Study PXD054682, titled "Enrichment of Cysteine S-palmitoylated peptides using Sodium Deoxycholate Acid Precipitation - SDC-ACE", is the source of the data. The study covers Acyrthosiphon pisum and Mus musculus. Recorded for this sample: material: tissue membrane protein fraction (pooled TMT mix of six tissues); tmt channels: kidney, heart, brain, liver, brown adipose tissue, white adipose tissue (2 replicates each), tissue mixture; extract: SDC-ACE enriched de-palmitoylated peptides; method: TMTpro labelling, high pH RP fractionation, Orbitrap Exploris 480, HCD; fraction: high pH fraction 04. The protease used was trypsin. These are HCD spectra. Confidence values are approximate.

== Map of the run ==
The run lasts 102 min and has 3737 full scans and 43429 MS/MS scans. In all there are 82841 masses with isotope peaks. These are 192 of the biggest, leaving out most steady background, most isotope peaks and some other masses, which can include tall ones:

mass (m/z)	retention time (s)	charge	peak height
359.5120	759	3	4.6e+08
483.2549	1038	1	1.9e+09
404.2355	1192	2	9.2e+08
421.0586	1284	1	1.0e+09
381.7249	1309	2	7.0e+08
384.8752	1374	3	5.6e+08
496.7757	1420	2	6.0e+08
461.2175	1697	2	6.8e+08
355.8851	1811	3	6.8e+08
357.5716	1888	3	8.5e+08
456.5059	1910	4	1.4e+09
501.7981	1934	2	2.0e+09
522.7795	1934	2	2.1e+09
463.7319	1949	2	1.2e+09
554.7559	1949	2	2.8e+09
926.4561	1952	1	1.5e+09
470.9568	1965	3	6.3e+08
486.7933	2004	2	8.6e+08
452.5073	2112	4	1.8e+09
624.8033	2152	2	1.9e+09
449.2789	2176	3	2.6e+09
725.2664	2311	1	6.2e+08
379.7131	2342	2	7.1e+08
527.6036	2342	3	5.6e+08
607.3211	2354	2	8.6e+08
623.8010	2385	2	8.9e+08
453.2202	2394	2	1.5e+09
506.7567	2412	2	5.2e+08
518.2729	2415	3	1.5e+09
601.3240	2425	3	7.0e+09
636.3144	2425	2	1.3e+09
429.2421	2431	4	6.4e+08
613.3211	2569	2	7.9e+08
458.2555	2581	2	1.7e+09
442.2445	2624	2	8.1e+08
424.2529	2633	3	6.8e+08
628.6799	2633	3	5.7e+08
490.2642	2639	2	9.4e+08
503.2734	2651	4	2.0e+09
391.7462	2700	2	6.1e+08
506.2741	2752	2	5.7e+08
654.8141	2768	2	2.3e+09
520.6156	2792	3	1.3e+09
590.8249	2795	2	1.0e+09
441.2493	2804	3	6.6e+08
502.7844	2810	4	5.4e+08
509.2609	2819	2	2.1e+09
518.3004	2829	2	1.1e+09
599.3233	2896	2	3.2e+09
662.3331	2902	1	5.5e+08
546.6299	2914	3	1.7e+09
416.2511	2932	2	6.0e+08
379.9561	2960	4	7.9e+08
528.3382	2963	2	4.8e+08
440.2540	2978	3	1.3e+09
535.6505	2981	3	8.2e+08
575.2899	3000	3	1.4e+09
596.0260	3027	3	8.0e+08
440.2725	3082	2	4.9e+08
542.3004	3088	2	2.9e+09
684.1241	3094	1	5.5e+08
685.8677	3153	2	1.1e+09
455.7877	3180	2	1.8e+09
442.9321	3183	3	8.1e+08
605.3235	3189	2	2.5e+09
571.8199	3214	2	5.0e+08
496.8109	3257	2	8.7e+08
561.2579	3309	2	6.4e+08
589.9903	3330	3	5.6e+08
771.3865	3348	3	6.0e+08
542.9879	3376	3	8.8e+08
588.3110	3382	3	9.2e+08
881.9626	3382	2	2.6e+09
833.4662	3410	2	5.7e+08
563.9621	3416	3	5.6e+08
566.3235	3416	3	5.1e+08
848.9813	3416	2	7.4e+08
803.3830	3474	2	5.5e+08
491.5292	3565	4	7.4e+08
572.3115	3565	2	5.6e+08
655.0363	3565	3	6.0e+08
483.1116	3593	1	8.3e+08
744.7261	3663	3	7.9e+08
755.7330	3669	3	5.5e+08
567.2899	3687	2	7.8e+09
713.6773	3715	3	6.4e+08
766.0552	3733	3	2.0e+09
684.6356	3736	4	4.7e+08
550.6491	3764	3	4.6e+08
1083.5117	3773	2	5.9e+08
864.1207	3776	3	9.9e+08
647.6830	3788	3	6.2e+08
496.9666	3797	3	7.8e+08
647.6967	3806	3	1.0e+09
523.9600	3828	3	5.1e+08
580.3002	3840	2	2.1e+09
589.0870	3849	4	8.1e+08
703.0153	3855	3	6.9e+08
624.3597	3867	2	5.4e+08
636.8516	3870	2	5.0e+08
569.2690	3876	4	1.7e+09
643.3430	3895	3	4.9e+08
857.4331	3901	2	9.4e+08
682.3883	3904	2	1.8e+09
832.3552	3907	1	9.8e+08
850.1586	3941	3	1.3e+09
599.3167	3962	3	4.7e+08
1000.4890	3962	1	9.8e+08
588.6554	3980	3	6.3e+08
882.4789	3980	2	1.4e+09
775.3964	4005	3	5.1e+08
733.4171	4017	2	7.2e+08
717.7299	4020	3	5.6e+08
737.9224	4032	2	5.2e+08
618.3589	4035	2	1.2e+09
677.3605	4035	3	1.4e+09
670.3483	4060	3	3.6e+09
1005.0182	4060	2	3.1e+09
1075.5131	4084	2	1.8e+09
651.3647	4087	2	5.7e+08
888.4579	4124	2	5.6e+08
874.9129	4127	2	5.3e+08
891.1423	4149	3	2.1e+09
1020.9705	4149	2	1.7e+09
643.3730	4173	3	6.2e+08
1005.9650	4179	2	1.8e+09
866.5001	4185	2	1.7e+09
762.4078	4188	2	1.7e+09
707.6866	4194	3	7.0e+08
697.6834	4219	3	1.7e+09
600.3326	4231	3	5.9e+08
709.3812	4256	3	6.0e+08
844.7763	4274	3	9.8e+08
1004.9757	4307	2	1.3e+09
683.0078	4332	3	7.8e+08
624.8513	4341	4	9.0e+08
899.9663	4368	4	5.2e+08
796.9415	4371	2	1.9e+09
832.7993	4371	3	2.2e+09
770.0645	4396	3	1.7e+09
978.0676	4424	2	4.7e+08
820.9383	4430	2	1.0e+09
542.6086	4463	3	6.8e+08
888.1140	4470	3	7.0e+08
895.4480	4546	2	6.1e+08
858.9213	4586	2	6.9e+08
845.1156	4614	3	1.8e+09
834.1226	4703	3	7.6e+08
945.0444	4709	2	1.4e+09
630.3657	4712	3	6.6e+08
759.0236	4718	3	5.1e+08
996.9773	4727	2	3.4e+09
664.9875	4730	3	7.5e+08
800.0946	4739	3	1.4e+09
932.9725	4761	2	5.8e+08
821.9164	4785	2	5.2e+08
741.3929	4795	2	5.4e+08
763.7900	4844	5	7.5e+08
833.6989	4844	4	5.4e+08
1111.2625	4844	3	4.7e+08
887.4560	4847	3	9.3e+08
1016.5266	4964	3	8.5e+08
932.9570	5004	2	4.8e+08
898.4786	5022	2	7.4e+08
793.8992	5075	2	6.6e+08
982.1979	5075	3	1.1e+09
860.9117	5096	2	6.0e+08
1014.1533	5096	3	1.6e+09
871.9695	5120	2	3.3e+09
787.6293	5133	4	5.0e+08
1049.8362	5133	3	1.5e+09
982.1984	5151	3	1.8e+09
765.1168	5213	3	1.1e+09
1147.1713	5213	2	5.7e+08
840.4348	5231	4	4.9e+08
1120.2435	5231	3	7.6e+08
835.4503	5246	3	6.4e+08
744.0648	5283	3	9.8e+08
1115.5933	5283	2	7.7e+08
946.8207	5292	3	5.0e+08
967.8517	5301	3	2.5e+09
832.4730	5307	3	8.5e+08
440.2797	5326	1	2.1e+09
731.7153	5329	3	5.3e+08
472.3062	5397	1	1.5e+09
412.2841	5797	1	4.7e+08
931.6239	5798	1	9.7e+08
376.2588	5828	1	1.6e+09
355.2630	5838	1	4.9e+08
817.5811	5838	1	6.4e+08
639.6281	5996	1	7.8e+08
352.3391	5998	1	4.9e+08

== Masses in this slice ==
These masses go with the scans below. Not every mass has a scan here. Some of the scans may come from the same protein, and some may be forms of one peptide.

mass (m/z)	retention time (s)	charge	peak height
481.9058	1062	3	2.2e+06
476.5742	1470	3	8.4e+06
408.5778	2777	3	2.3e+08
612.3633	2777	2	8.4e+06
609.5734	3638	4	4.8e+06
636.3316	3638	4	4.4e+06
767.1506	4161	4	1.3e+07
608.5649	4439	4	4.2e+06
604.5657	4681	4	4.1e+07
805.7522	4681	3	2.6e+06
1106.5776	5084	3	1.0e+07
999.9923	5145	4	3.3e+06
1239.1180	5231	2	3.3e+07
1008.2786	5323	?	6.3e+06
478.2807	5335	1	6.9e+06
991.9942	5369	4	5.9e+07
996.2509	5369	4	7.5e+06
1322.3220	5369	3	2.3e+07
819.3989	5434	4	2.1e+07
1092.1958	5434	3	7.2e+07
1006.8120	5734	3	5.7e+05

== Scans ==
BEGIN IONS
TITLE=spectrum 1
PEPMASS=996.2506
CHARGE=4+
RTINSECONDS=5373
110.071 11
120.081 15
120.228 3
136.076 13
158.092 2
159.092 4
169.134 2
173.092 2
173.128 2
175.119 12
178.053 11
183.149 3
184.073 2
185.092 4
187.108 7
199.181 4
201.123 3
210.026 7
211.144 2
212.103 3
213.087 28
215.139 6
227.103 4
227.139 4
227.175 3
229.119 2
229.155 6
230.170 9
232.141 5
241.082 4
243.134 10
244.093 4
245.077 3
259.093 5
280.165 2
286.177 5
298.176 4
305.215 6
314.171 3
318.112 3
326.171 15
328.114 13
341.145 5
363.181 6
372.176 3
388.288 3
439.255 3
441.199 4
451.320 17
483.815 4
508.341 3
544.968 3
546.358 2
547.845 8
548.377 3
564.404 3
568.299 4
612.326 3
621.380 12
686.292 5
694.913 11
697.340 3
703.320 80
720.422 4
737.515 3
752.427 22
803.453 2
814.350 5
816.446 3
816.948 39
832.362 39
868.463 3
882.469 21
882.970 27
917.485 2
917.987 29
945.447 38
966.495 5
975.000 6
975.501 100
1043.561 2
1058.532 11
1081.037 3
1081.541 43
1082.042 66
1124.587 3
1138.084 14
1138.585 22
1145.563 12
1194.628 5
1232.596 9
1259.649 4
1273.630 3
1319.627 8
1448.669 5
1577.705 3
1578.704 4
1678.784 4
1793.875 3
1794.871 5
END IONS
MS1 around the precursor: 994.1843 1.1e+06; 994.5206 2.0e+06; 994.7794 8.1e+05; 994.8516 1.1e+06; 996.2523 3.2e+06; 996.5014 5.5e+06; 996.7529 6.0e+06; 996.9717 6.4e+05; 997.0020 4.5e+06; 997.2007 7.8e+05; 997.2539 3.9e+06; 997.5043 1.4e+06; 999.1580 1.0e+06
Peak identities: 175.119 y1; 232.141 y2; 363.181 y3; 703.320 y6; 832.362 y7; 945.447 y8; 1058.532 y9; 1145.563 y10; 1232.596 y11; 1319.627 y12; 1448.669 y13; 1577.705 y14; 737.515 b1; 483.815 b3++; 547.845 b4++; 621.380 b5++; 694.913 b6++; 752.427 b7++; 816.948 b8++; 882.469 b9++; 917.987 b10++; 975.501 b11++; 158.092 y1-NH3; 686.292 y6-NH3; 814.350 y7-H2O; 966.495 b11-H2O++; 173.128 int(SL-CO); 199.181 int(LL-CO); 201.123 int(SL); 212.103 int(PN); 215.139 int(LE-CO); 227.103 int(EP); 227.175 int(LL); 229.119 int(DL); 241.082 int(EE-H2O); 243.134 int(LE); 244.093 int(NE); 245.077 int(DE); 259.093 int(EE); 318.112 int(MAD); 341.145 int(EPN); 372.176 int(LEE); 120.081 imm. F; 305.215 intact tag; 882.970 b9++ M+1; 1578.704 y14 M+1
Plausible peptides:
#1 (tmtpro)-K(tmtpro)TQQFFDEMADP(ox)DLLEESSSLLEPNEMGR as its M+1 isotope (probable, 90%)
Source protein: a variant or close relative of V-type proton ATPase 116 kDa subunit a 1 (Atp6v0a1, Q9Z1G4)

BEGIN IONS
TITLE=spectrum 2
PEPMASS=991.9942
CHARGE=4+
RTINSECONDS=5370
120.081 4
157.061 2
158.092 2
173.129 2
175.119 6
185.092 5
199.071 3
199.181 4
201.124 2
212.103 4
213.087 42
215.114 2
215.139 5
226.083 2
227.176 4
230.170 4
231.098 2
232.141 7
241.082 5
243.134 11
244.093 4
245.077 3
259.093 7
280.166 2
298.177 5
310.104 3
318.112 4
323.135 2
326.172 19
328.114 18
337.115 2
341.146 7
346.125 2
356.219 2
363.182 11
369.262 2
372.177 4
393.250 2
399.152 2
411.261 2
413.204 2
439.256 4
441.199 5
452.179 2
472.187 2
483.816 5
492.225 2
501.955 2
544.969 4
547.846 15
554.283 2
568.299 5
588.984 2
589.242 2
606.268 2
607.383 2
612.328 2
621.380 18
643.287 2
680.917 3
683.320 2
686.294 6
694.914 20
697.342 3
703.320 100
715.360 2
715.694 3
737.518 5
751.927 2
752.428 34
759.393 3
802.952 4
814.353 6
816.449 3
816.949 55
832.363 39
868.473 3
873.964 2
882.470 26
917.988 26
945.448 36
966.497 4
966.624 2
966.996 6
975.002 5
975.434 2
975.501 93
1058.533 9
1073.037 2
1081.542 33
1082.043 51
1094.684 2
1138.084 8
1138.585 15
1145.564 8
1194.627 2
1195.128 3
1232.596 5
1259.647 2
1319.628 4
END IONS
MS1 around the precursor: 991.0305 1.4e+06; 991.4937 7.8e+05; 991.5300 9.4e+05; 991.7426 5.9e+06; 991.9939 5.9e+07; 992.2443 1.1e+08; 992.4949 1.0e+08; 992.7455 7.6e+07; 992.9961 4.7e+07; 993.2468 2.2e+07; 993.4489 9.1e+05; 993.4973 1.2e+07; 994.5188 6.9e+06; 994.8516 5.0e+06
Peak identities: 175.119 y1; 232.141 y2; 363.182 y3; 492.225 y4; 606.268 y5; 703.320 y6; 832.363 y7; 945.448 y8; 1058.533 y9; 1145.564 y10; 1232.596 y11; 1319.628 y12; 737.518 b1; 369.262 b1++; 966.624 b3; 483.816 b3++; 1094.684 b4; 547.846 b4++; 621.380 b5++; 694.914 b6++; 752.428 b7++; 816.949 b8++; 882.470 b9++; 917.988 b10++; 975.501 b11++; 1081.542 b13++; 1138.084 b14++; 1194.627 b15++; 158.092 y1-NH3; 215.114 y2-NH3; 589.242 y5-NH3; 686.294 y6-NH3; 814.353 y7-H2O; 873.964 b9-NH3++; 966.497 b11-H2O++; 966.996 b11-NH3++; 1073.037 b13-NH3++; 173.129 int(SL-CO); 185.092 int(DP-CO); 199.181 int(LL-CO); 201.124 int(SL); 212.103 int(PN); 213.087 int(DP); 215.139 int(LE-CO); 226.083 int(NE-H2O); 227.176 int(LL); 231.098 int(EE-CO); 241.082 int(EE-H2O); 243.134 int(LE); 244.093 int(NE); 245.077 int(DE); 259.093 int(EE); 318.112 int(MAD); 323.135 int(EPN-H2O); 326.172 int(PDL); 328.114 int(DPD); 341.146 int(EPN); 346.125 int(EES); 356.219 int(LLE); 372.177 int(LEE); 399.152 int(ADPD); 439.256 int(PDLL); 441.199 int(DPDL); 472.187 int(PNEM); 568.299 int(PDLLE); 697.342 int(PDLLEE); 120.081 imm. F; 1082.043 b13++ M+1; 1138.585 b14++ M+1; 1195.128 b15++ M+1
Plausible peptides:
#1 (tmtpro)-K(tmtpro)TQQFFDEMADPDLLEESSSLLEPNEMGR (confident, 99%)
Source protein: a variant or close relative of V-type proton ATPase 116 kDa subunit a 1 (Atp6v0a1, Q9Z1G4)

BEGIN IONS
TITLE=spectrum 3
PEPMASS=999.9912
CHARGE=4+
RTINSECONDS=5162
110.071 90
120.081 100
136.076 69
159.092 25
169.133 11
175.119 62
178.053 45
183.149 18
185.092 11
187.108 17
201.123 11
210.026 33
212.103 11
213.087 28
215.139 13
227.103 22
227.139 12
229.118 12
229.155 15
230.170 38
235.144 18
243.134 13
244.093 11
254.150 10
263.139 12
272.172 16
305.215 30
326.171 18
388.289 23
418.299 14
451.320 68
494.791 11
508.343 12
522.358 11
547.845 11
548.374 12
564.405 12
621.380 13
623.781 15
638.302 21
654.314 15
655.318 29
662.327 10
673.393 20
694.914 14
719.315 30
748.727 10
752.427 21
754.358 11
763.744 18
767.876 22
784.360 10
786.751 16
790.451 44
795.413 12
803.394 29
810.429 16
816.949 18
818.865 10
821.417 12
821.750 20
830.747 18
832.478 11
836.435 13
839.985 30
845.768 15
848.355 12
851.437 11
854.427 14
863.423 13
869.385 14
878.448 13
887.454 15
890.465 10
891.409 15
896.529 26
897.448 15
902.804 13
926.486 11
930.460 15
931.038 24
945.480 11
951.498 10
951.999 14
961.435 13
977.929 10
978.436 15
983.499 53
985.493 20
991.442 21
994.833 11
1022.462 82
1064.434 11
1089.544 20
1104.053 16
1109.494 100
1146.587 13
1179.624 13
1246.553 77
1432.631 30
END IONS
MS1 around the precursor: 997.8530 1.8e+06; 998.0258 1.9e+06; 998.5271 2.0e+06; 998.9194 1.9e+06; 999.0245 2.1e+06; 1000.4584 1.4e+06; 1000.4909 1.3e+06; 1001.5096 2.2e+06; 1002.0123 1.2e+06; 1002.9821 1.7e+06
Compared with scan 2, this peptide measures about 31.99 Da heavier. Shared peaks include scan 2's b4++, b5++, b6++, b7++, b8++ and y1.
Peak identities: 175.119 y1; 719.315 y6; 848.355 y7; 961.435 y8; 547.845 b4++; 621.380 b5++; 694.914 b6++; 752.427 b7++; 816.949 b8++; 890.465 b9++; 983.499 b11++; 1089.544 b13++; 655.318 y6-CH4SO; 784.360 y7-CH4SO; 897.448 y8-CH4SO; 326.171 int(PDL); 120.081 imm. F; 305.215 intact tag
Plausible peptides:
#1 (tmtpro)-K(tmtpro)TQQFFDEM(ox)ADPDLLEESSSLLEPNEM(ox)GR (probable, 90%)
Source protein: a variant or close relative of V-type proton ATPase 116 kDa subunit a 1 (Atp6v0a1, Q9Z1G4)

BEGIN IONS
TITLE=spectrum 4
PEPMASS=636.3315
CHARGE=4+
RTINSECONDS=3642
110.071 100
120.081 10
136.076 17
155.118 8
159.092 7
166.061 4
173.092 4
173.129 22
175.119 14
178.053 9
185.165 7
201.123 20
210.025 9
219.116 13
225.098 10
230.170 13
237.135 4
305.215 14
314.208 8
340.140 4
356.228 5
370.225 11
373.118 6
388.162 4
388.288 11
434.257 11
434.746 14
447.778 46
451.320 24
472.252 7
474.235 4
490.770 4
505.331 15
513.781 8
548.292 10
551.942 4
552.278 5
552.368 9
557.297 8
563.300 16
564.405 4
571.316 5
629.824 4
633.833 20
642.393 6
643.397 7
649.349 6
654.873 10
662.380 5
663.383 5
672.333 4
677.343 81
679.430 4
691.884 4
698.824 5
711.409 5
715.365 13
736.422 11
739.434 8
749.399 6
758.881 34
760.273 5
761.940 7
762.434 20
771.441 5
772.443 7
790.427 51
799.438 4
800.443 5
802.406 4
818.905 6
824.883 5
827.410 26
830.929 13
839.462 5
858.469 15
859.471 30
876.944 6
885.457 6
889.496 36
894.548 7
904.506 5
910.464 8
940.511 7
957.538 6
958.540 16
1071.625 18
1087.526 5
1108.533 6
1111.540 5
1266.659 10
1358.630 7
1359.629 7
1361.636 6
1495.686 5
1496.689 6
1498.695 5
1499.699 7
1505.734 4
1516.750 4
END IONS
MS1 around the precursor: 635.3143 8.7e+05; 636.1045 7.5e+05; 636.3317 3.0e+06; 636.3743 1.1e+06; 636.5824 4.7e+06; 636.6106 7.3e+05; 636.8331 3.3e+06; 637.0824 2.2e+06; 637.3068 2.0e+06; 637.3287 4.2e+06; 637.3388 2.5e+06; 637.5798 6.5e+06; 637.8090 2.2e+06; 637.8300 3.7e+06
Peak identities: 451.320 y1; 552.368 y2; 894.548 y4; 447.778 y4++; 1266.659 y7; 633.833 y7++; 715.365 y8++; 1516.750 y9; 758.881 y9++; 827.410 y10++; 551.942 y10+++; 876.944 y11++; 434.257 b1; 563.300 b2; 677.343 b3; 790.427 b4; 889.496 b5; 513.781 b6++; 557.297 b7++; 824.883 b11++; 548.292 b7-H2O++; 629.824 b8-H2O++; 649.349 a3; 762.434 a4; 225.098 int(HS); 237.135 int(VH); 373.118 int(PC(cam)D); 388.162 int(HSY); 110.071 imm. H; 136.076 imm. Y; 159.092 imm. W; 305.215 intact tag; 552.278 y10+++ M+1
Plausible peptides:
#1 (tmtpro)-EENIVHSYPC(cam)DWRTK(tmtpro) (confident, 99%)
Source protein: Isoleucine--tRNA ligase, mitochondrial (Iars2, Q8BIJ6)

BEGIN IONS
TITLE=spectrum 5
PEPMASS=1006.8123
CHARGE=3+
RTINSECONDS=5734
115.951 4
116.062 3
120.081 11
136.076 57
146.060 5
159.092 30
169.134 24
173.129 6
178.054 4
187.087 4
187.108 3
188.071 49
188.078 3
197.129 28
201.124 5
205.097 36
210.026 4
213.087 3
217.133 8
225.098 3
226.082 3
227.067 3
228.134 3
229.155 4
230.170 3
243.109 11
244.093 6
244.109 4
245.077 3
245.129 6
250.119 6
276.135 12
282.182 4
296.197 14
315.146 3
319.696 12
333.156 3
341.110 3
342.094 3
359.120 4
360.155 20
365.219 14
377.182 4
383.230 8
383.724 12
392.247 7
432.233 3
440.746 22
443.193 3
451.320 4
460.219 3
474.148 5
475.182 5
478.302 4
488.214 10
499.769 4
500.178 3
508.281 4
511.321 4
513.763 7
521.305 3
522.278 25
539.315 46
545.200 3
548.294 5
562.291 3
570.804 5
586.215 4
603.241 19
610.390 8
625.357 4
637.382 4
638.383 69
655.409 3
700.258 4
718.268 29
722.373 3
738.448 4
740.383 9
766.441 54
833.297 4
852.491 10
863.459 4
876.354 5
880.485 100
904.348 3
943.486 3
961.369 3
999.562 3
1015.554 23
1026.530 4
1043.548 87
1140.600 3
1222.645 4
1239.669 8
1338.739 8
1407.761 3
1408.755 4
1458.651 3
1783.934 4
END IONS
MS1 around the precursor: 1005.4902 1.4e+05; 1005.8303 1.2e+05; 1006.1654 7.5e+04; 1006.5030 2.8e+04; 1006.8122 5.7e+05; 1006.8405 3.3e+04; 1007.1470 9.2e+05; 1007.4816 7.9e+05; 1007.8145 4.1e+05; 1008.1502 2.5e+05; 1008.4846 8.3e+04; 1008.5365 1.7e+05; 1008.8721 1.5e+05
Peak identities: 205.097 y1; 276.135 y2; 333.156 y3; 392.247 b1; 539.315 b2; 638.383 b3; 766.441 b4; 880.485 b5; 1043.548 b6; 1140.600 b7; 1239.669 b8; 1338.739 b9; 187.087 y1-H2O; 315.146 y3-H2O; 521.305 b2-H2O; 863.459 b5-NH3; 1026.530 b6-NH3; 1222.645 b8-NH3; 1407.761 b10-H2O; 1408.755 b10-NH3; 511.321 a2; 610.390 a3; 738.448 a4; 852.491 a5; 1015.554 a6; 169.134 int(PV-CO); 173.129 int(SI-CO); 187.108 int(VS); 197.129 int(PV); 201.124 int(SI); 213.087 int(DP); 217.133 int(PF-CO); 227.067 int(ED-H2O); 228.134 int(VQ); 243.109 int(QN); 244.093 int(DQ); 244.109 int(WG); 245.077 int(ED); 245.129 int(PF); 296.197 int(PVV); 359.120 int(DQD); 360.155 int(DPF); 383.230 int(PVVS); 474.148 int(DQDD); 475.182 int(DPFD); 488.214 int(PFDQ); 545.200 int(QDDW); 603.241 int(PFDQD); 625.357 int(PVVSIE); 718.268 int(PFDQDD); 120.081 imm. F; 136.076 imm. Y; 159.092 imm. W
Plausible peptides:
#1 (tmtpro)-SFVQNYPVVSIEDPFDQDDWGAW (confident, 99%)
Source protein: Alpha-enolase (Eno1, P17182)

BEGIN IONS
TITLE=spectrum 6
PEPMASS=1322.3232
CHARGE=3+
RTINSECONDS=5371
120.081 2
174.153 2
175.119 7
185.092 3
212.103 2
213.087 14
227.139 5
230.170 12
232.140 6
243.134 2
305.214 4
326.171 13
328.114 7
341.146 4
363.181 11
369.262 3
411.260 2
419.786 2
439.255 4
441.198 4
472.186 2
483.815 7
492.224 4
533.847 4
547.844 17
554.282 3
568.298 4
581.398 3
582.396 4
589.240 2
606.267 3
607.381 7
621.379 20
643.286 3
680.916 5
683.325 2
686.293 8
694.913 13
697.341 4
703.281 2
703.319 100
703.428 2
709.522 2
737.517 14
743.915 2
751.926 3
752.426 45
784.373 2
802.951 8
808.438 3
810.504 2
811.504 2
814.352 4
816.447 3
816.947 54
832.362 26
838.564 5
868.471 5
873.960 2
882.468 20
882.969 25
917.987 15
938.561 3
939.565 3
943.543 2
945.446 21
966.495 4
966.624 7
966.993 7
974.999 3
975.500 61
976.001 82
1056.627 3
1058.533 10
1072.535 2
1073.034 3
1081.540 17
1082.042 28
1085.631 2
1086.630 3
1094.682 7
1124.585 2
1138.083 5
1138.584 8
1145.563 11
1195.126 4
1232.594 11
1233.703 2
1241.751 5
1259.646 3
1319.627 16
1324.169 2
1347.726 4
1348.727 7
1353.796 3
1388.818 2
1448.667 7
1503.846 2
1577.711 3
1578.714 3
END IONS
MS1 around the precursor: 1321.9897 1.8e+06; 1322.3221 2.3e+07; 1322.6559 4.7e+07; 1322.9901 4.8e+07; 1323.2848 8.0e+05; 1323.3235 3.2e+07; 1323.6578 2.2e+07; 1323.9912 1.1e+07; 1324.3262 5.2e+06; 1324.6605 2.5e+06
Same neutral mass as scan 2, at another charge and at about the same time. Recurring here: that scan's y5, y6, y7, y8, y9, y10, y11 and y12.
Peak identities: 175.119 y1; 232.140 y2; 363.181 y3; 492.224 y4; 606.267 y5; 703.319 y6; 832.362 y7; 945.446 y8; 1058.533 y9; 1145.563 y10; 1232.594 y11; 1319.627 y12; 1448.667 y13; 1577.711 y14; 737.517 b1; 369.262 b1++; 838.564 b2; 419.786 b2++; 966.624 b3; 483.815 b3++; 1094.682 b4; 547.844 b4++; 1241.751 b5; 621.379 b5++; 1388.818 b6; 694.913 b6++; 1503.846 b7; 752.426 b7++; 816.947 b8++; 882.468 b9++; 917.987 b10++; 975.500 b11++; 1081.540 b13++; 1138.083 b14++; 589.240 y5-NH3; 686.293 y6-NH3; 814.352 y7-H2O; 743.915 b7-NH3++; 808.438 b8-NH3++; 873.960 b9-NH3++; 966.495 b11-H2O++; 966.993 b11-NH3++; 1072.535 b13-H2O++; 1073.034 b13-NH3++; 709.522 a1; 185.092 int(DP-CO); 212.103 int(PN); 213.087 int(DP); 243.134 int(LE); 326.171 int(PDL); 328.114 int(DPD); 341.146 int(EPN); 439.255 int(PDLL); 441.198 int(DPDL); 472.186 int(PNEM); 568.298 int(PDLLE); 697.341 int(PDLLEE); 120.081 imm. F; 305.214 intact tag; 882.969 b9++ M+1; 976.001 b11++ M+1; 1082.042 b13++ M+1; 1138.584 b14++ M+1; 1578.714 y14 M+1
Plausible peptides:
#1 (tmtpro)-K(tmtpro)TQQFFDEMADPDLLEESSSLLEPNEMGR (confident, 99%)
Source protein: a variant or close relative of V-type proton ATPase 116 kDa subunit a 1 (Atp6v0a1, Q9Z1G4)

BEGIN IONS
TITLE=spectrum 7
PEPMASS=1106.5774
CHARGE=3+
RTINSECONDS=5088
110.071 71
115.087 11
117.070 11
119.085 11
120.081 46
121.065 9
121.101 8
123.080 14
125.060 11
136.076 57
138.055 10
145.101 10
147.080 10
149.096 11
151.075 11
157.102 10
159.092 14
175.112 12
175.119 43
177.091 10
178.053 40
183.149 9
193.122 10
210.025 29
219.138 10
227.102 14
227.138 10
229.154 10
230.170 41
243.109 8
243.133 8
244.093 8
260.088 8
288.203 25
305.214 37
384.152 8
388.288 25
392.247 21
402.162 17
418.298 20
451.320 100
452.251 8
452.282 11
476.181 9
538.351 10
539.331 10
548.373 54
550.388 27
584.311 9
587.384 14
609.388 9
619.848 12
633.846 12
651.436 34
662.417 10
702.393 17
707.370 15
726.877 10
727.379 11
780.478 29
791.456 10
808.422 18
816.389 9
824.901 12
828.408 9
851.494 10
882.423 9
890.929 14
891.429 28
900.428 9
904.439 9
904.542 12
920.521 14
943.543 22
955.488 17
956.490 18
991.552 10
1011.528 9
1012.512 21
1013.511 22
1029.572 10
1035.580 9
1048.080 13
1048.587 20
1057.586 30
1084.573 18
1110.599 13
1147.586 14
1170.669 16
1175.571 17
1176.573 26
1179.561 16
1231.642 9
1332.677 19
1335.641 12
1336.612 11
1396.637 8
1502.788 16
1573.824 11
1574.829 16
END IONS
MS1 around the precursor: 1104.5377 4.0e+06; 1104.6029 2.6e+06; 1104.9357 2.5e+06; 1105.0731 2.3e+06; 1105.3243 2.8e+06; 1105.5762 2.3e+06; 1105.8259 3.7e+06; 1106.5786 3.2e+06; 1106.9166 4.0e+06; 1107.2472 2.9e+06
Peak identities: 451.320 y1; 550.388 y2; 651.436 y3; 780.478 y4; 943.543 y5; 1057.586 y6; 1170.669 y7; 243.133 b2; 920.521 b5; 991.552 b6; 1335.641 b9; 824.901 b13++; 452.251 b5-NH3++; 816.389 b13-NH3++; 243.109 int(AGN); 244.093 int(DAG); 136.076 imm. Y; 305.214 intact tag
Plausible peptides:
#1 IEMNK(tmtpro)ADNDAGNAAIDSLLNYETVK(tmtpro) (confident, 99%)
Source protein: Iron-sulfur clusters transporter ABCB7, mitochondrial (Abcb7, Q61102)

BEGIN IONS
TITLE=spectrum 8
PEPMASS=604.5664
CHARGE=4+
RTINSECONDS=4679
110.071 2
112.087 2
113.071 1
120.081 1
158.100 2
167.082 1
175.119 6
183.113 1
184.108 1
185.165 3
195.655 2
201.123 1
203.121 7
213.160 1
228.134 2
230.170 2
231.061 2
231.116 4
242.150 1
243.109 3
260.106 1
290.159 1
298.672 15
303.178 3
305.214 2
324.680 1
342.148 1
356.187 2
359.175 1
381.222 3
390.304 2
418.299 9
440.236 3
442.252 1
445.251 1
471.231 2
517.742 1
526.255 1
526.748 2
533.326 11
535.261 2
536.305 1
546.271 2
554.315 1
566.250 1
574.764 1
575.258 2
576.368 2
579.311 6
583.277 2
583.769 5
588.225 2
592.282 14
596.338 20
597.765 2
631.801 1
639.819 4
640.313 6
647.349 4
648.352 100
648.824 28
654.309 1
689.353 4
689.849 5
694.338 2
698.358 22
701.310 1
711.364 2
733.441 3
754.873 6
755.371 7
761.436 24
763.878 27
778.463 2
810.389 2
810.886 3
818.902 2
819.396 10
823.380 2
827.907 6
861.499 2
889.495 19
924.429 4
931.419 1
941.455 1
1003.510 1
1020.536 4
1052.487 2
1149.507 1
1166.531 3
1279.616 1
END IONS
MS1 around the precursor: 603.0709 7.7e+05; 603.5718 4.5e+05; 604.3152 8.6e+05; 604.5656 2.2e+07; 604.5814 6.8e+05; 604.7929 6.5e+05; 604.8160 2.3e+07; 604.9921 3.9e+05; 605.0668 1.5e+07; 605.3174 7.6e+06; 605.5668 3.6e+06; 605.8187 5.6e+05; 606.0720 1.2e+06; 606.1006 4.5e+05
Peak identities: 175.119 y1; 303.178 y2; 596.338 y4; 298.672 y4++; 711.364 y5; 356.187 y5++; 941.455 y7; 471.231 y7++; 535.261 y8++; 592.282 y9++; 648.824 y10++; 698.358 y11++; 763.878 y12++; 827.907 y13++; 418.299 b1; 533.326 b2; 648.352 b3; 761.436 b4; 889.495 b5; 1020.536 b6; 442.252 y3-NH3; 579.311 y4-NH3; 290.159 y4-NH3++; 694.338 y5-NH3; 823.380 y6-NH3; 924.429 y7-NH3; 1052.487 y8-NH3; 526.255 y8-H2O++; 526.748 y8-NH3++; 1166.531 y9-NH3; 583.277 y9-H2O++; 583.769 y9-NH3++; 1279.616 y10-NH3; 639.819 y10-H2O++; 640.313 y10-NH3++; 689.353 y11-H2O++; 689.849 y11-NH3++; 754.873 y12-H2O++; 755.371 y12-NH3++; 818.902 y13-H2O++; 819.396 y13-NH3++; 1003.510 b6-NH3; 390.304 a1; 733.441 a4; 861.499 a5; 185.165 int(VL-CO); 203.121 int(MV-CO); 213.160 int(VL); 228.134 int(LN); 231.061 int(DD); 231.116 int(MV); 242.150 int(LQ); 243.109 int(NQ); 260.106 int(QM); 359.175 int(QMV); 110.071 imm. H; 112.087 imm. R-NH3; 305.214 intact tag
Plausible peptides:
#1 (tmtpro)-IDDLQMVLNQTEDHRQR (confident, 99%)
Source protein: V-type proton ATPase 116 kDa subunit a 1 (Atp6v0a1, Q9Z1G4)

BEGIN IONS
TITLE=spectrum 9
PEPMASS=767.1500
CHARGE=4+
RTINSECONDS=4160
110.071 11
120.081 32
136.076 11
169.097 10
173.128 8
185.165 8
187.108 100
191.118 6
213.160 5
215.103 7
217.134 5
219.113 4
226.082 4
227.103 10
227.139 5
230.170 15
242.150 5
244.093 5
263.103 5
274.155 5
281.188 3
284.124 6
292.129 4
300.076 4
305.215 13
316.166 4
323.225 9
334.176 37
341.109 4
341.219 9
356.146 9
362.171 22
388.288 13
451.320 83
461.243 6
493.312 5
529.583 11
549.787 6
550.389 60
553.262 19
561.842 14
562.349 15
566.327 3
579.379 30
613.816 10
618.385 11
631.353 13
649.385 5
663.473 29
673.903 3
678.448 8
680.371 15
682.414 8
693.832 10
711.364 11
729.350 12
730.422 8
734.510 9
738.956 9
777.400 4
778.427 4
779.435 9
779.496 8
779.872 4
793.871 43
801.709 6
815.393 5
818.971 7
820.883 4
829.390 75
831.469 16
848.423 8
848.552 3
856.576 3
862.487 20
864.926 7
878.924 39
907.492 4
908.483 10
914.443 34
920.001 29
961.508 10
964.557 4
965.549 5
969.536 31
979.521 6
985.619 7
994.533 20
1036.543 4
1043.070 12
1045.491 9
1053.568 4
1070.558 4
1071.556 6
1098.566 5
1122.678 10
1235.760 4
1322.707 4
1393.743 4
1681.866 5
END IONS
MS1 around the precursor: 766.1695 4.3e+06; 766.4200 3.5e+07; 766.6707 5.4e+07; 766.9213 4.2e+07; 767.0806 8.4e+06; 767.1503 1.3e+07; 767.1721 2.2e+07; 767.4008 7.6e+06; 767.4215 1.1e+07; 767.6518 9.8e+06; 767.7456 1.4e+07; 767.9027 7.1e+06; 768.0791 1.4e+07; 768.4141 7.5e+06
Peak identities: 451.320 y1; 550.389 y2; 663.473 y3; 734.510 y4; 848.552 y5; 711.364 b3; 848.423 b4; 961.508 b5; 1098.566 b6; 549.787 b6++; 613.816 b7++; 693.832 b8++; 729.350 b9++; 793.871 b10++; 529.583 b10+++; 829.390 b11++; 553.262 b11+++; 878.924 b12++; 914.443 b13++; 1045.491 b15++; 801.709 b18+++; 831.469 y13-H2O++; 820.883 b11-NH3++; 185.165 int(LV-CO); 191.118 int(AF-CO); 213.160 int(LV); 219.113 int(AF); 242.150 int(AVA); 244.093 int(QD); 263.103 int(FD); 110.071 imm. H; 120.081 imm. F; 136.076 imm. Y; 305.215 intact tag
Plausible peptides:
#1 (tmtpro)-YQDHLHQC(cam)AEAVAFDQNALVK(tmtpro) (confident, 99%)
Source protein: BLOC-1-related complex subunit 5 (Borcs5, Q9D920)

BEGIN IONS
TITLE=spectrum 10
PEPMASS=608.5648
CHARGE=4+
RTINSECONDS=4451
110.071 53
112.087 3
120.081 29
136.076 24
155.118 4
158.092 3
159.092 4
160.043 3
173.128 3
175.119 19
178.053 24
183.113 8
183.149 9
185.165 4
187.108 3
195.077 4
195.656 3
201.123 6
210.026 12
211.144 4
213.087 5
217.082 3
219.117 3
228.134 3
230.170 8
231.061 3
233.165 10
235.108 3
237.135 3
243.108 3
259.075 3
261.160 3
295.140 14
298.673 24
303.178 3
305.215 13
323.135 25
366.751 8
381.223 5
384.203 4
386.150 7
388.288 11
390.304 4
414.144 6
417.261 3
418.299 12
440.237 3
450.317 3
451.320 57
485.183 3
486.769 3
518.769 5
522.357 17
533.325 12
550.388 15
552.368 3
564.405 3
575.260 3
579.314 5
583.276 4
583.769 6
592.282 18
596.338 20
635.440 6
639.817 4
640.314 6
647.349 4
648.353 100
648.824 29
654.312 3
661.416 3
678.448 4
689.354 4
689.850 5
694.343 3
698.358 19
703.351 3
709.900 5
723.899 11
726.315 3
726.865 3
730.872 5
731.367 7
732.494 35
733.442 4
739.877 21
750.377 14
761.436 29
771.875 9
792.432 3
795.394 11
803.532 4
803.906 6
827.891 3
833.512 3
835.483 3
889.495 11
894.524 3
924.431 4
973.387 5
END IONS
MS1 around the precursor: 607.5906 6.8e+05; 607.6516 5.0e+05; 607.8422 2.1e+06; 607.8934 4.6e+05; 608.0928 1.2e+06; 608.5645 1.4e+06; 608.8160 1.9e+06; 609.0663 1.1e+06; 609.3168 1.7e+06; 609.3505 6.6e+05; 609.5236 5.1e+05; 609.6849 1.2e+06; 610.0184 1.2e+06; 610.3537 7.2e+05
Relative to scan 8, the neutral mass is about 15.99 Da heavier. The peaks in common include that scan's b5, y1, y2, y4, y4++, y9++, y10++ and y11++. Moved by the same mass, divided by the ion's charge: that scan's y12++ to 771.875.
Peak identities: 175.119 y1; 303.178 y2; 596.338 y4; 298.673 y4++; 592.282 y9++; 648.824 y10++; 698.358 y11++; 771.875 y12++; 418.299 b1; 533.325 b2; 648.353 b3; 761.436 b4; 889.495 b5; 158.092 y1-NH3; 579.314 y4-NH3; 694.343 y5-NH3; 924.431 y7-NH3; 583.276 y9-H2O++; 583.769 y9-NH3++; 639.817 y10-H2O++; 640.314 y10-NH3++; 689.354 y11-H2O++; 689.850 y11-NH3++; 739.877 y12-CH4SO++; 390.304 a1; 733.442 a4; 228.134 int(LN); 231.061 int(DD); 243.108 int(NQ); 110.071 imm. H; 112.087 imm. R-NH3; 305.215 intact tag
Plausible peptides:
#1 (tmtpro)-IDDLQM(ox)VLNQTEDHRQR (confident, 99%)
Source protein: V-type proton ATPase 116 kDa subunit a 1 (Atp6v0a1, Q9Z1G4)

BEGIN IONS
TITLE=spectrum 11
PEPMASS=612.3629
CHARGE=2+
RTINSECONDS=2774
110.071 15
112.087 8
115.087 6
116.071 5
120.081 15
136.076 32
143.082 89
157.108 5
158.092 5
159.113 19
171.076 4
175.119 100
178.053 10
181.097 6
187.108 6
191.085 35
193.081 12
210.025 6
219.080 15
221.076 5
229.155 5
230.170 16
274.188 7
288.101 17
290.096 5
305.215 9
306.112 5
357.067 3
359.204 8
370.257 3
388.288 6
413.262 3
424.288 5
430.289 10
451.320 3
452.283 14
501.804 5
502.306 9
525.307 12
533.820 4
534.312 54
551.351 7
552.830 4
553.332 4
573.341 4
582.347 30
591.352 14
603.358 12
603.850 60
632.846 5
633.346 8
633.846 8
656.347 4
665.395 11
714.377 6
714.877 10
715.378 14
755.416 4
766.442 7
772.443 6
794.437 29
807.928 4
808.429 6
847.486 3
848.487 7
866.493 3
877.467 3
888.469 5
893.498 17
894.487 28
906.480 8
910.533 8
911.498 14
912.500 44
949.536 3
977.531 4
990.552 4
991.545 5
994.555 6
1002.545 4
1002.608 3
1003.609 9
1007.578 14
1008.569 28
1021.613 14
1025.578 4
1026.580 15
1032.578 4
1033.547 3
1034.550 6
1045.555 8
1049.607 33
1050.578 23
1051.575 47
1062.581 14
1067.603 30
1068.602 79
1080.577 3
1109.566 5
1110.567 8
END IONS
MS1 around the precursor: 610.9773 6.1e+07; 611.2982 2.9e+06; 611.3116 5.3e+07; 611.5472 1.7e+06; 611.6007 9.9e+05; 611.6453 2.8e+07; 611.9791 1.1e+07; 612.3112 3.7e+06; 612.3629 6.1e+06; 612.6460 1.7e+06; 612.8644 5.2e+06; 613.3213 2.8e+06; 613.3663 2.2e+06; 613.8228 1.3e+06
Peak identities: 175.119 y1; 430.289 y3; 772.443 y6; 452.283 b1; 551.351 b2; 665.395 b3; 794.437 b4; 893.498 b5; 1049.607 b6; 525.307 b6++; 157.108 y1-H2O; 158.092 y1-NH3; 413.262 y3-NH3; 656.347 y5-NH3; 755.416 y6-NH3; 1032.578 b6-NH3; 424.288 a1; 766.442 a4; 1021.613 a6; 603.358 p-H2O++; 603.850 p-NH3++; 112.087 imm. R-NH3; 120.081 imm. F; 305.215 intact tag
Plausible peptides:
#1 (tmtpro)-FVNEVRR (probable, 95%)
Source protein: V-type proton ATPase 116 kDa subunit a 1 (Atp6v0a1, Q9Z1G4) (or a close relative)

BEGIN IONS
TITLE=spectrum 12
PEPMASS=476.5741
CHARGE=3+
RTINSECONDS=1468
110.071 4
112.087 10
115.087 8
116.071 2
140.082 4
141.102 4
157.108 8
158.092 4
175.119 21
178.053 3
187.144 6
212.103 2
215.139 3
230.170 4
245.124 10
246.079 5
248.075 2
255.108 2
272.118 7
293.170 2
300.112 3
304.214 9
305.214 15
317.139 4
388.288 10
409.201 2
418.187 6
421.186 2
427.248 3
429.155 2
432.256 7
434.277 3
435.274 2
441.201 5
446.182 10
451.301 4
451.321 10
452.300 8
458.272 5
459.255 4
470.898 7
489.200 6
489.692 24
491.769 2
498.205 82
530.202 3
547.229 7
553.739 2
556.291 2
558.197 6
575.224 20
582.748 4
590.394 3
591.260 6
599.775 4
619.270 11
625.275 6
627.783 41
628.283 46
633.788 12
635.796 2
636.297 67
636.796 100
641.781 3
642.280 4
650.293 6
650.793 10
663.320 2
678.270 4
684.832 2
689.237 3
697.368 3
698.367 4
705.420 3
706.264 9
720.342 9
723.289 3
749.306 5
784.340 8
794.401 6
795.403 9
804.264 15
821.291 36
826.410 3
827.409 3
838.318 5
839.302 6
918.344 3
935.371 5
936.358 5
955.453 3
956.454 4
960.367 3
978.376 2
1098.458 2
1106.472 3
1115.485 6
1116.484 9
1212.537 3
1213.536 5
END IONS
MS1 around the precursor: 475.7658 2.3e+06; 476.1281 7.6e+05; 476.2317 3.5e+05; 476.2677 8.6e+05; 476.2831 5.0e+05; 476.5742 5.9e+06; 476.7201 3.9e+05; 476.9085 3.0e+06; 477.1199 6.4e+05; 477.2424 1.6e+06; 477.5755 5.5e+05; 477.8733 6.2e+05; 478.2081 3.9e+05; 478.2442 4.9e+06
Peak identities: 451.321 y1; 304.214 y2++; 427.248 y4++; 491.769 y5++; 556.291 y6++; 317.139 b2; 446.182 b3; 575.224 b4; 706.264 b5; 821.291 b6; 489.200 b7++; 590.394 y2-NH3; 705.420 y3-NH3; 300.112 b2-NH3; 429.155 b3-NH3; 558.197 b4-NH3; 689.237 b5-NH3; 804.264 b6-NH3; 960.367 b7-NH3; 418.187 a3; 547.229 a4; 678.270 a5; 470.898 p-NH3+++; 112.087 imm. R-NH3; 305.214 intact tag
Plausible peptides:
#1 RC(cam)EEMDRK(tmtpro) (confident, 99%)
Source protein: V-type proton ATPase 116 kDa subunit a 1 (Atp6v0a1, Q9Z1G4)

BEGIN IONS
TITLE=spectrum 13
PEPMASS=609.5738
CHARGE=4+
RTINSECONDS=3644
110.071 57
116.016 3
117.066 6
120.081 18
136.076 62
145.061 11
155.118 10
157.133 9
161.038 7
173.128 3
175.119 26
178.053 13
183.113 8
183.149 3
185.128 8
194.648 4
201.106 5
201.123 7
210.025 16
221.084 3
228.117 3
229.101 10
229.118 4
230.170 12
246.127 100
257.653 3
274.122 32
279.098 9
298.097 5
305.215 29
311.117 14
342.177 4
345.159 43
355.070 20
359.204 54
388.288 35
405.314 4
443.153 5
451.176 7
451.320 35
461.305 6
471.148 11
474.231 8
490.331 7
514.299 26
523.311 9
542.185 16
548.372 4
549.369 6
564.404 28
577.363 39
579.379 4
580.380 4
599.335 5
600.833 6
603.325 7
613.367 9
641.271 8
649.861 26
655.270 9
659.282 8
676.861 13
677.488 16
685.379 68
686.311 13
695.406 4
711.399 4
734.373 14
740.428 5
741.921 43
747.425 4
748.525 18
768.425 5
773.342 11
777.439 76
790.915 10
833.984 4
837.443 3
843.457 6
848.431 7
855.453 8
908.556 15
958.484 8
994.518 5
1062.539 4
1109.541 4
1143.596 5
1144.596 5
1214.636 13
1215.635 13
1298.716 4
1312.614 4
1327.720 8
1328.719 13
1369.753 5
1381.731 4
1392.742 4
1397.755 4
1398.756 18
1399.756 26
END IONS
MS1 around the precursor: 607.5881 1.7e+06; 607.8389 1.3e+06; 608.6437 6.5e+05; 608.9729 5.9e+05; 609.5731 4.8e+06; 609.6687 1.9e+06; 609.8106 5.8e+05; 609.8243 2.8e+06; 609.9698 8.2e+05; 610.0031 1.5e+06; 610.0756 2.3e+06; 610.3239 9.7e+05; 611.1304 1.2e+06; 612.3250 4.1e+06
Peak identities: 175.119 y1; 359.204 y3; 474.231 y4; 686.311 y6; 773.342 y7; 603.325 y8++; 676.861 y9++; 734.373 y10++; 790.915 y11++; 848.431 y12++; 145.061 b2; 577.363 b3; 740.428 b4; 855.453 b5; 342.177 y3-NH3; 837.443 b5-H2O; 117.066 a2; 549.369 a3; 695.406 int(DFK(tmtpro)); 711.399 int(K(tmtpro)YD); 768.425 int(GK(tmtpro)YD); 120.081 imm. F; 136.076 imm. Y; 305.215 intact tag
Plausible peptides:
#1 SGK(tmtpro)YDLDFK(tmtpro)SPDDPSR (confident, 99%)
Source protein: Alpha-enolase (Eno1, P17182)

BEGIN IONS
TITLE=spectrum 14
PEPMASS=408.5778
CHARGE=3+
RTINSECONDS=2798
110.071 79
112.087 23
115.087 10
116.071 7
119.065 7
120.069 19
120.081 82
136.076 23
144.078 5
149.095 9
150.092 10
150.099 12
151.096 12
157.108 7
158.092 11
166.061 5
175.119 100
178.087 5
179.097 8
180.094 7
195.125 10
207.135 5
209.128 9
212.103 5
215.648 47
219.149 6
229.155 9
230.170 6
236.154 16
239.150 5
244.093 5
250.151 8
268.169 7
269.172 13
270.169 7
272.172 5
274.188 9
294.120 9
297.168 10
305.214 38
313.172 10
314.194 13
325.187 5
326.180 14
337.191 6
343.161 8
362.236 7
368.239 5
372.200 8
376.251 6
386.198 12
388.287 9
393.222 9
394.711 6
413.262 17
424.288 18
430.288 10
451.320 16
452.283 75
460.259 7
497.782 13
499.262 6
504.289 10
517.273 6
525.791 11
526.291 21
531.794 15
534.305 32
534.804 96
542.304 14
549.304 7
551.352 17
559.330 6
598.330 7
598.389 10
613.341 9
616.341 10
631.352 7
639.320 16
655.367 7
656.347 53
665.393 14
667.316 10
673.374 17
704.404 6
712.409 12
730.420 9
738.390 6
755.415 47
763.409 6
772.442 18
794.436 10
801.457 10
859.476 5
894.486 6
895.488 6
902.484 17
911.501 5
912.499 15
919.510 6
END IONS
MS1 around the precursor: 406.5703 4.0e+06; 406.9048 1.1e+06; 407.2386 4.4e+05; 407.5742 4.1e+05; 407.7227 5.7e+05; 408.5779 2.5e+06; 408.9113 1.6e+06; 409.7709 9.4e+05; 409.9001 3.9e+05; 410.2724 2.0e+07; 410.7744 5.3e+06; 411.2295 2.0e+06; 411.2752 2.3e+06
The same neutral mass as scan 11, at another charge and at about the same time. Shared peaks include scan 11's b1, b2, b3, b4, y1, y3 and y6.
Peak identities: 175.119 y1; 430.288 y3; 215.648 y3++; 559.330 y4; 673.374 y5; 337.191 y5++; 772.442 y6; 452.283 b1; 551.352 b2; 665.393 b3; 794.436 b4; 157.108 y1-H2O; 158.092 y1-NH3; 314.194 y2-NH3; 413.262 y3-NH3; 207.135 y3-NH3++; 542.304 y4-NH3; 655.367 y5-H2O; 656.347 y5-NH3; 755.415 y6-NH3; 424.288 a1; 343.161 int(VNE); 499.262 int(NEVR); 112.087 imm. R-NH3; 120.081 imm. F; 305.214 intact tag
Plausible peptides:
#1 (tmtpro)-FVNEVRR (confident, 98%)
Source protein: V-type proton ATPase 116 kDa subunit a 1 (Atp6v0a1, Q9Z1G4) (or a close relative)

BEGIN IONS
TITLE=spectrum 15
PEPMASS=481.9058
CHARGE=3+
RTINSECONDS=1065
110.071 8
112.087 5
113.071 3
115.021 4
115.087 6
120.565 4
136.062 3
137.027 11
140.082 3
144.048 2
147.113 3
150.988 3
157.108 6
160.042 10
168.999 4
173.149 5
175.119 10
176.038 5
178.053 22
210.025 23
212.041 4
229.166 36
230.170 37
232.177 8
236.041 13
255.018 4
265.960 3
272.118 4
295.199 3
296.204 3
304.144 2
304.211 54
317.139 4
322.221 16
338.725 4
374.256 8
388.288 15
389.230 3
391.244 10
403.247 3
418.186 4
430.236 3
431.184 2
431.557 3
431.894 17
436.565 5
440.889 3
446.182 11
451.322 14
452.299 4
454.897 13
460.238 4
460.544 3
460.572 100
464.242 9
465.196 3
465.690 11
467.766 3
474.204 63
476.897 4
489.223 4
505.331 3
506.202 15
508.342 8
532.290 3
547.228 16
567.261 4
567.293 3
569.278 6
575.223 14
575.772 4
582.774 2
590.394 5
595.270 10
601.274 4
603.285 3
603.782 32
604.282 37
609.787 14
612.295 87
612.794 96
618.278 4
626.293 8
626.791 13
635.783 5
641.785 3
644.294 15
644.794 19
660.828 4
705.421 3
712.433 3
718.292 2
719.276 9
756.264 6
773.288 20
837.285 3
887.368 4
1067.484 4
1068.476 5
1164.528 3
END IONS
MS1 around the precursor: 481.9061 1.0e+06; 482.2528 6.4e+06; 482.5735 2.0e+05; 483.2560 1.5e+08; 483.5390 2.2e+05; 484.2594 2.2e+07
Compared with scan 12, the neutral mass is about 16.00 Da heavier. The peaks in common include that scan's b2, b3, b4, y1 and y2++. Shifted by that mass: scan 12's b6 to 837.285.
Peak identities: 451.322 y1; 304.211 y2++; 644.294 y7++; 317.139 b2; 446.182 b3; 575.223 b4; 837.285 b6; 590.394 y2-NH3; 705.421 y3-NH3; 635.783 y7-NH3++; 773.288 b6-CH4SO; 418.186 a3; 547.228 a4; 460.572 p-CH4SO+++; 112.087 imm. R-NH3; 644.794 y7++ M+1
Plausible peptides:
#1 RC(cam)EEM(ox)DRK(tmtpro) (probable, 85%)
Source protein: V-type proton ATPase 116 kDa subunit a 1 (Atp6v0a1, Q9Z1G4)

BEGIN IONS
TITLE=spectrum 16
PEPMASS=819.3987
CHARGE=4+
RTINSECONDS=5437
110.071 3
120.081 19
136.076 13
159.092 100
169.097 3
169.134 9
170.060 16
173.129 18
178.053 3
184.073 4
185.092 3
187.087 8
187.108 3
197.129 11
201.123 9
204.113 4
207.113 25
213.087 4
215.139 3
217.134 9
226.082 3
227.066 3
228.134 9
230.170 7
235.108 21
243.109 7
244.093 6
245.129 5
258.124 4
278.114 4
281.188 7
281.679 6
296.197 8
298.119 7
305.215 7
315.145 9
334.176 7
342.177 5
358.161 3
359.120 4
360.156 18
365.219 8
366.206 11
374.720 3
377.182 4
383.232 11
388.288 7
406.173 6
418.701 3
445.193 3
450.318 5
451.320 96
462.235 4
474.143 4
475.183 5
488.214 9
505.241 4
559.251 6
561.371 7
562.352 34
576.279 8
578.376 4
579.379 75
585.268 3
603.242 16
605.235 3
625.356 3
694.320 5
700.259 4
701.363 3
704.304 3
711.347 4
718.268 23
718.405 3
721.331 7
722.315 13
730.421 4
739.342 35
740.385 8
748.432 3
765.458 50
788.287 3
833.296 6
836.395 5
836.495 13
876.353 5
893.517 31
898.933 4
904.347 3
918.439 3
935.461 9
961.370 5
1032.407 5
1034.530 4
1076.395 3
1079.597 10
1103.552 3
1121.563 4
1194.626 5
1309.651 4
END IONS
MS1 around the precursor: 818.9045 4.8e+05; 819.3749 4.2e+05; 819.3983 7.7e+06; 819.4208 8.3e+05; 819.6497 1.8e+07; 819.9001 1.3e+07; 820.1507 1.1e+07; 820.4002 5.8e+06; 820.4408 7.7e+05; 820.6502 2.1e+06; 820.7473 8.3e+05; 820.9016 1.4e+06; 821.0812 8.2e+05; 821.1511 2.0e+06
Peak identities: 451.320 y1; 579.379 y2; 765.458 y3; 383.232 y3++; 836.495 y4; 893.517 y5; 1079.597 y6; 1194.626 y7; 1309.651 y8; 898.933 y12++; 235.108 b2; 334.176 b3; 462.235 b4; 576.279 b5; 739.342 b6; 836.395 b7; 935.461 b8; 1034.530 b9; 1121.563 b10; 561.371 y2-H2O; 562.352 y2-NH3; 281.679 y2-NH3++; 748.432 y3-NH3; 374.720 y3-NH3++; 559.251 b5-NH3; 721.331 b6-H2O; 722.315 b6-NH3; 918.439 b8-NH3; 1103.552 b10-H2O; 207.113 a2; 711.347 a6; 169.097 int(VS-H2O); 169.134 int(PV-CO); 173.129 int(SI-CO); 185.092 int(DP-CO); 187.108 int(VS); 197.129 int(PV); 201.123 int(SI); 213.087 int(DP); 217.134 int(PF-CO); 228.134 int(VQ); 243.109 int(QN); 244.093 int(DQ); 245.129 int(PF); 258.124 int(AW); 278.114 int(NY); 296.197 int(PVV); 315.145 int(WQ); 342.177 int(VQN); 358.161 int(IED); 359.120 int(DQD); 360.156 int(DPF); 406.173 int(QNY); 445.193 int(SIED); 474.143 int(DQDD); 475.183 int(DPFD); 488.214 int(PFDQ); 505.241 int(VQNY); 603.242 int(PFDQD); 625.356 int(PVVSIE); 718.268 int(PFDQDD); 120.081 imm. F; 136.076 imm. Y; 159.092 imm. W; 305.215 intact tag
Plausible peptides:
#1 SFVQNYPVVSIEDPFDQDDWGAWQK(tmtpro) (confident, 99%)
Source protein: Alpha-enolase (Eno1, P17182)

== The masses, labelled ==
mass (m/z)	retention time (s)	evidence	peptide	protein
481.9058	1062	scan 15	RC(cam)EEM(ox)DRK(tmtpro)	Atp6v0a1
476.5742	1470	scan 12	RC(cam)EEMDRK(tmtpro)	Atp6v0a1
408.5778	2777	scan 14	(tmtpro)-FVNEVRR	Atp6v0a1 (or a close relative)
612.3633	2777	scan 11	(tmtpro)-FVNEVRR	Atp6v0a1 (or a close relative)
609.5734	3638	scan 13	SGK(tmtpro)YDLDFK(tmtpro)SPDDPSR	Eno1
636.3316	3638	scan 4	(tmtpro)-EENIVHSYPC(cam)DWRTK(tmtpro)	Iars2
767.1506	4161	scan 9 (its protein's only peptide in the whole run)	(tmtpro)-YQDHLHQC(cam)AEAVAFDQNALVK(tmtpro)	Borcs5 (rests on one peptide)
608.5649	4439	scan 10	(tmtpro)-IDDLQM(ox)VLNQTEDHRQR	Atp6v0a1
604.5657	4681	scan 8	(tmtpro)-IDDLQMVLNQTEDHRQR	Atp6v0a1
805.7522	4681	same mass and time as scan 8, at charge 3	(tmtpro)-IDDLQMVLNQTEDHRQR	Atp6v0a1
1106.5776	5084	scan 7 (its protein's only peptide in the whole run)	IEMNK(tmtpro)ADNDAGNAAIDSLLNYETVK(tmtpro)	Abcb7 (rests on one peptide)
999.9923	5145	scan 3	(tmtpro)-K(tmtpro)TQQFFDEM(ox)ADPDLLEESSSLLEPNEM(ox)GR	a variant or close relative of Atp6v0a1
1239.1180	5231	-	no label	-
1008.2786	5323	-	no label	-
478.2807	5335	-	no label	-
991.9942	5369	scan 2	(tmtpro)-K(tmtpro)TQQFFDEMADPDLLEESSSLLEPNEMGR	a variant or close relative of Atp6v0a1
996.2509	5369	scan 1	(tmtpro)-K(tmtpro)TQQFFDEMADP(ox)DLLEESSSLLEPNEMGR as its M+1 isotope	a variant or close relative of Atp6v0a1
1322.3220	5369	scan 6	(tmtpro)-K(tmtpro)TQQFFDEMADPDLLEESSSLLEPNEMGR	a variant or close relative of Atp6v0a1
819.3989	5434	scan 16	SFVQNYPVVSIEDPFDQDDWGAWQK(tmtpro)	Eno1
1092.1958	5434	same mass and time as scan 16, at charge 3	SFVQNYPVVSIEDPFDQDDWGAWQK(tmtpro)	Eno1
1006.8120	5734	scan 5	(tmtpro)-SFVQNYPVVSIEDPFDQDDWGAW	Eno1

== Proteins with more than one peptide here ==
- Scans 1, 2, 3, 6, 8, 10, 11, 12, 14 and 15: 4 peptides of V-type proton ATPase 116 kDa subunit a 1 (Atp6v0a1, Q9Z1G4) or of its close relatives.
- Scans 5, 13 and 16: 3 peptides of Alpha-enolase (Eno1, P17182). These scans cover residues 254-269 and 282-306 of its 434 residues.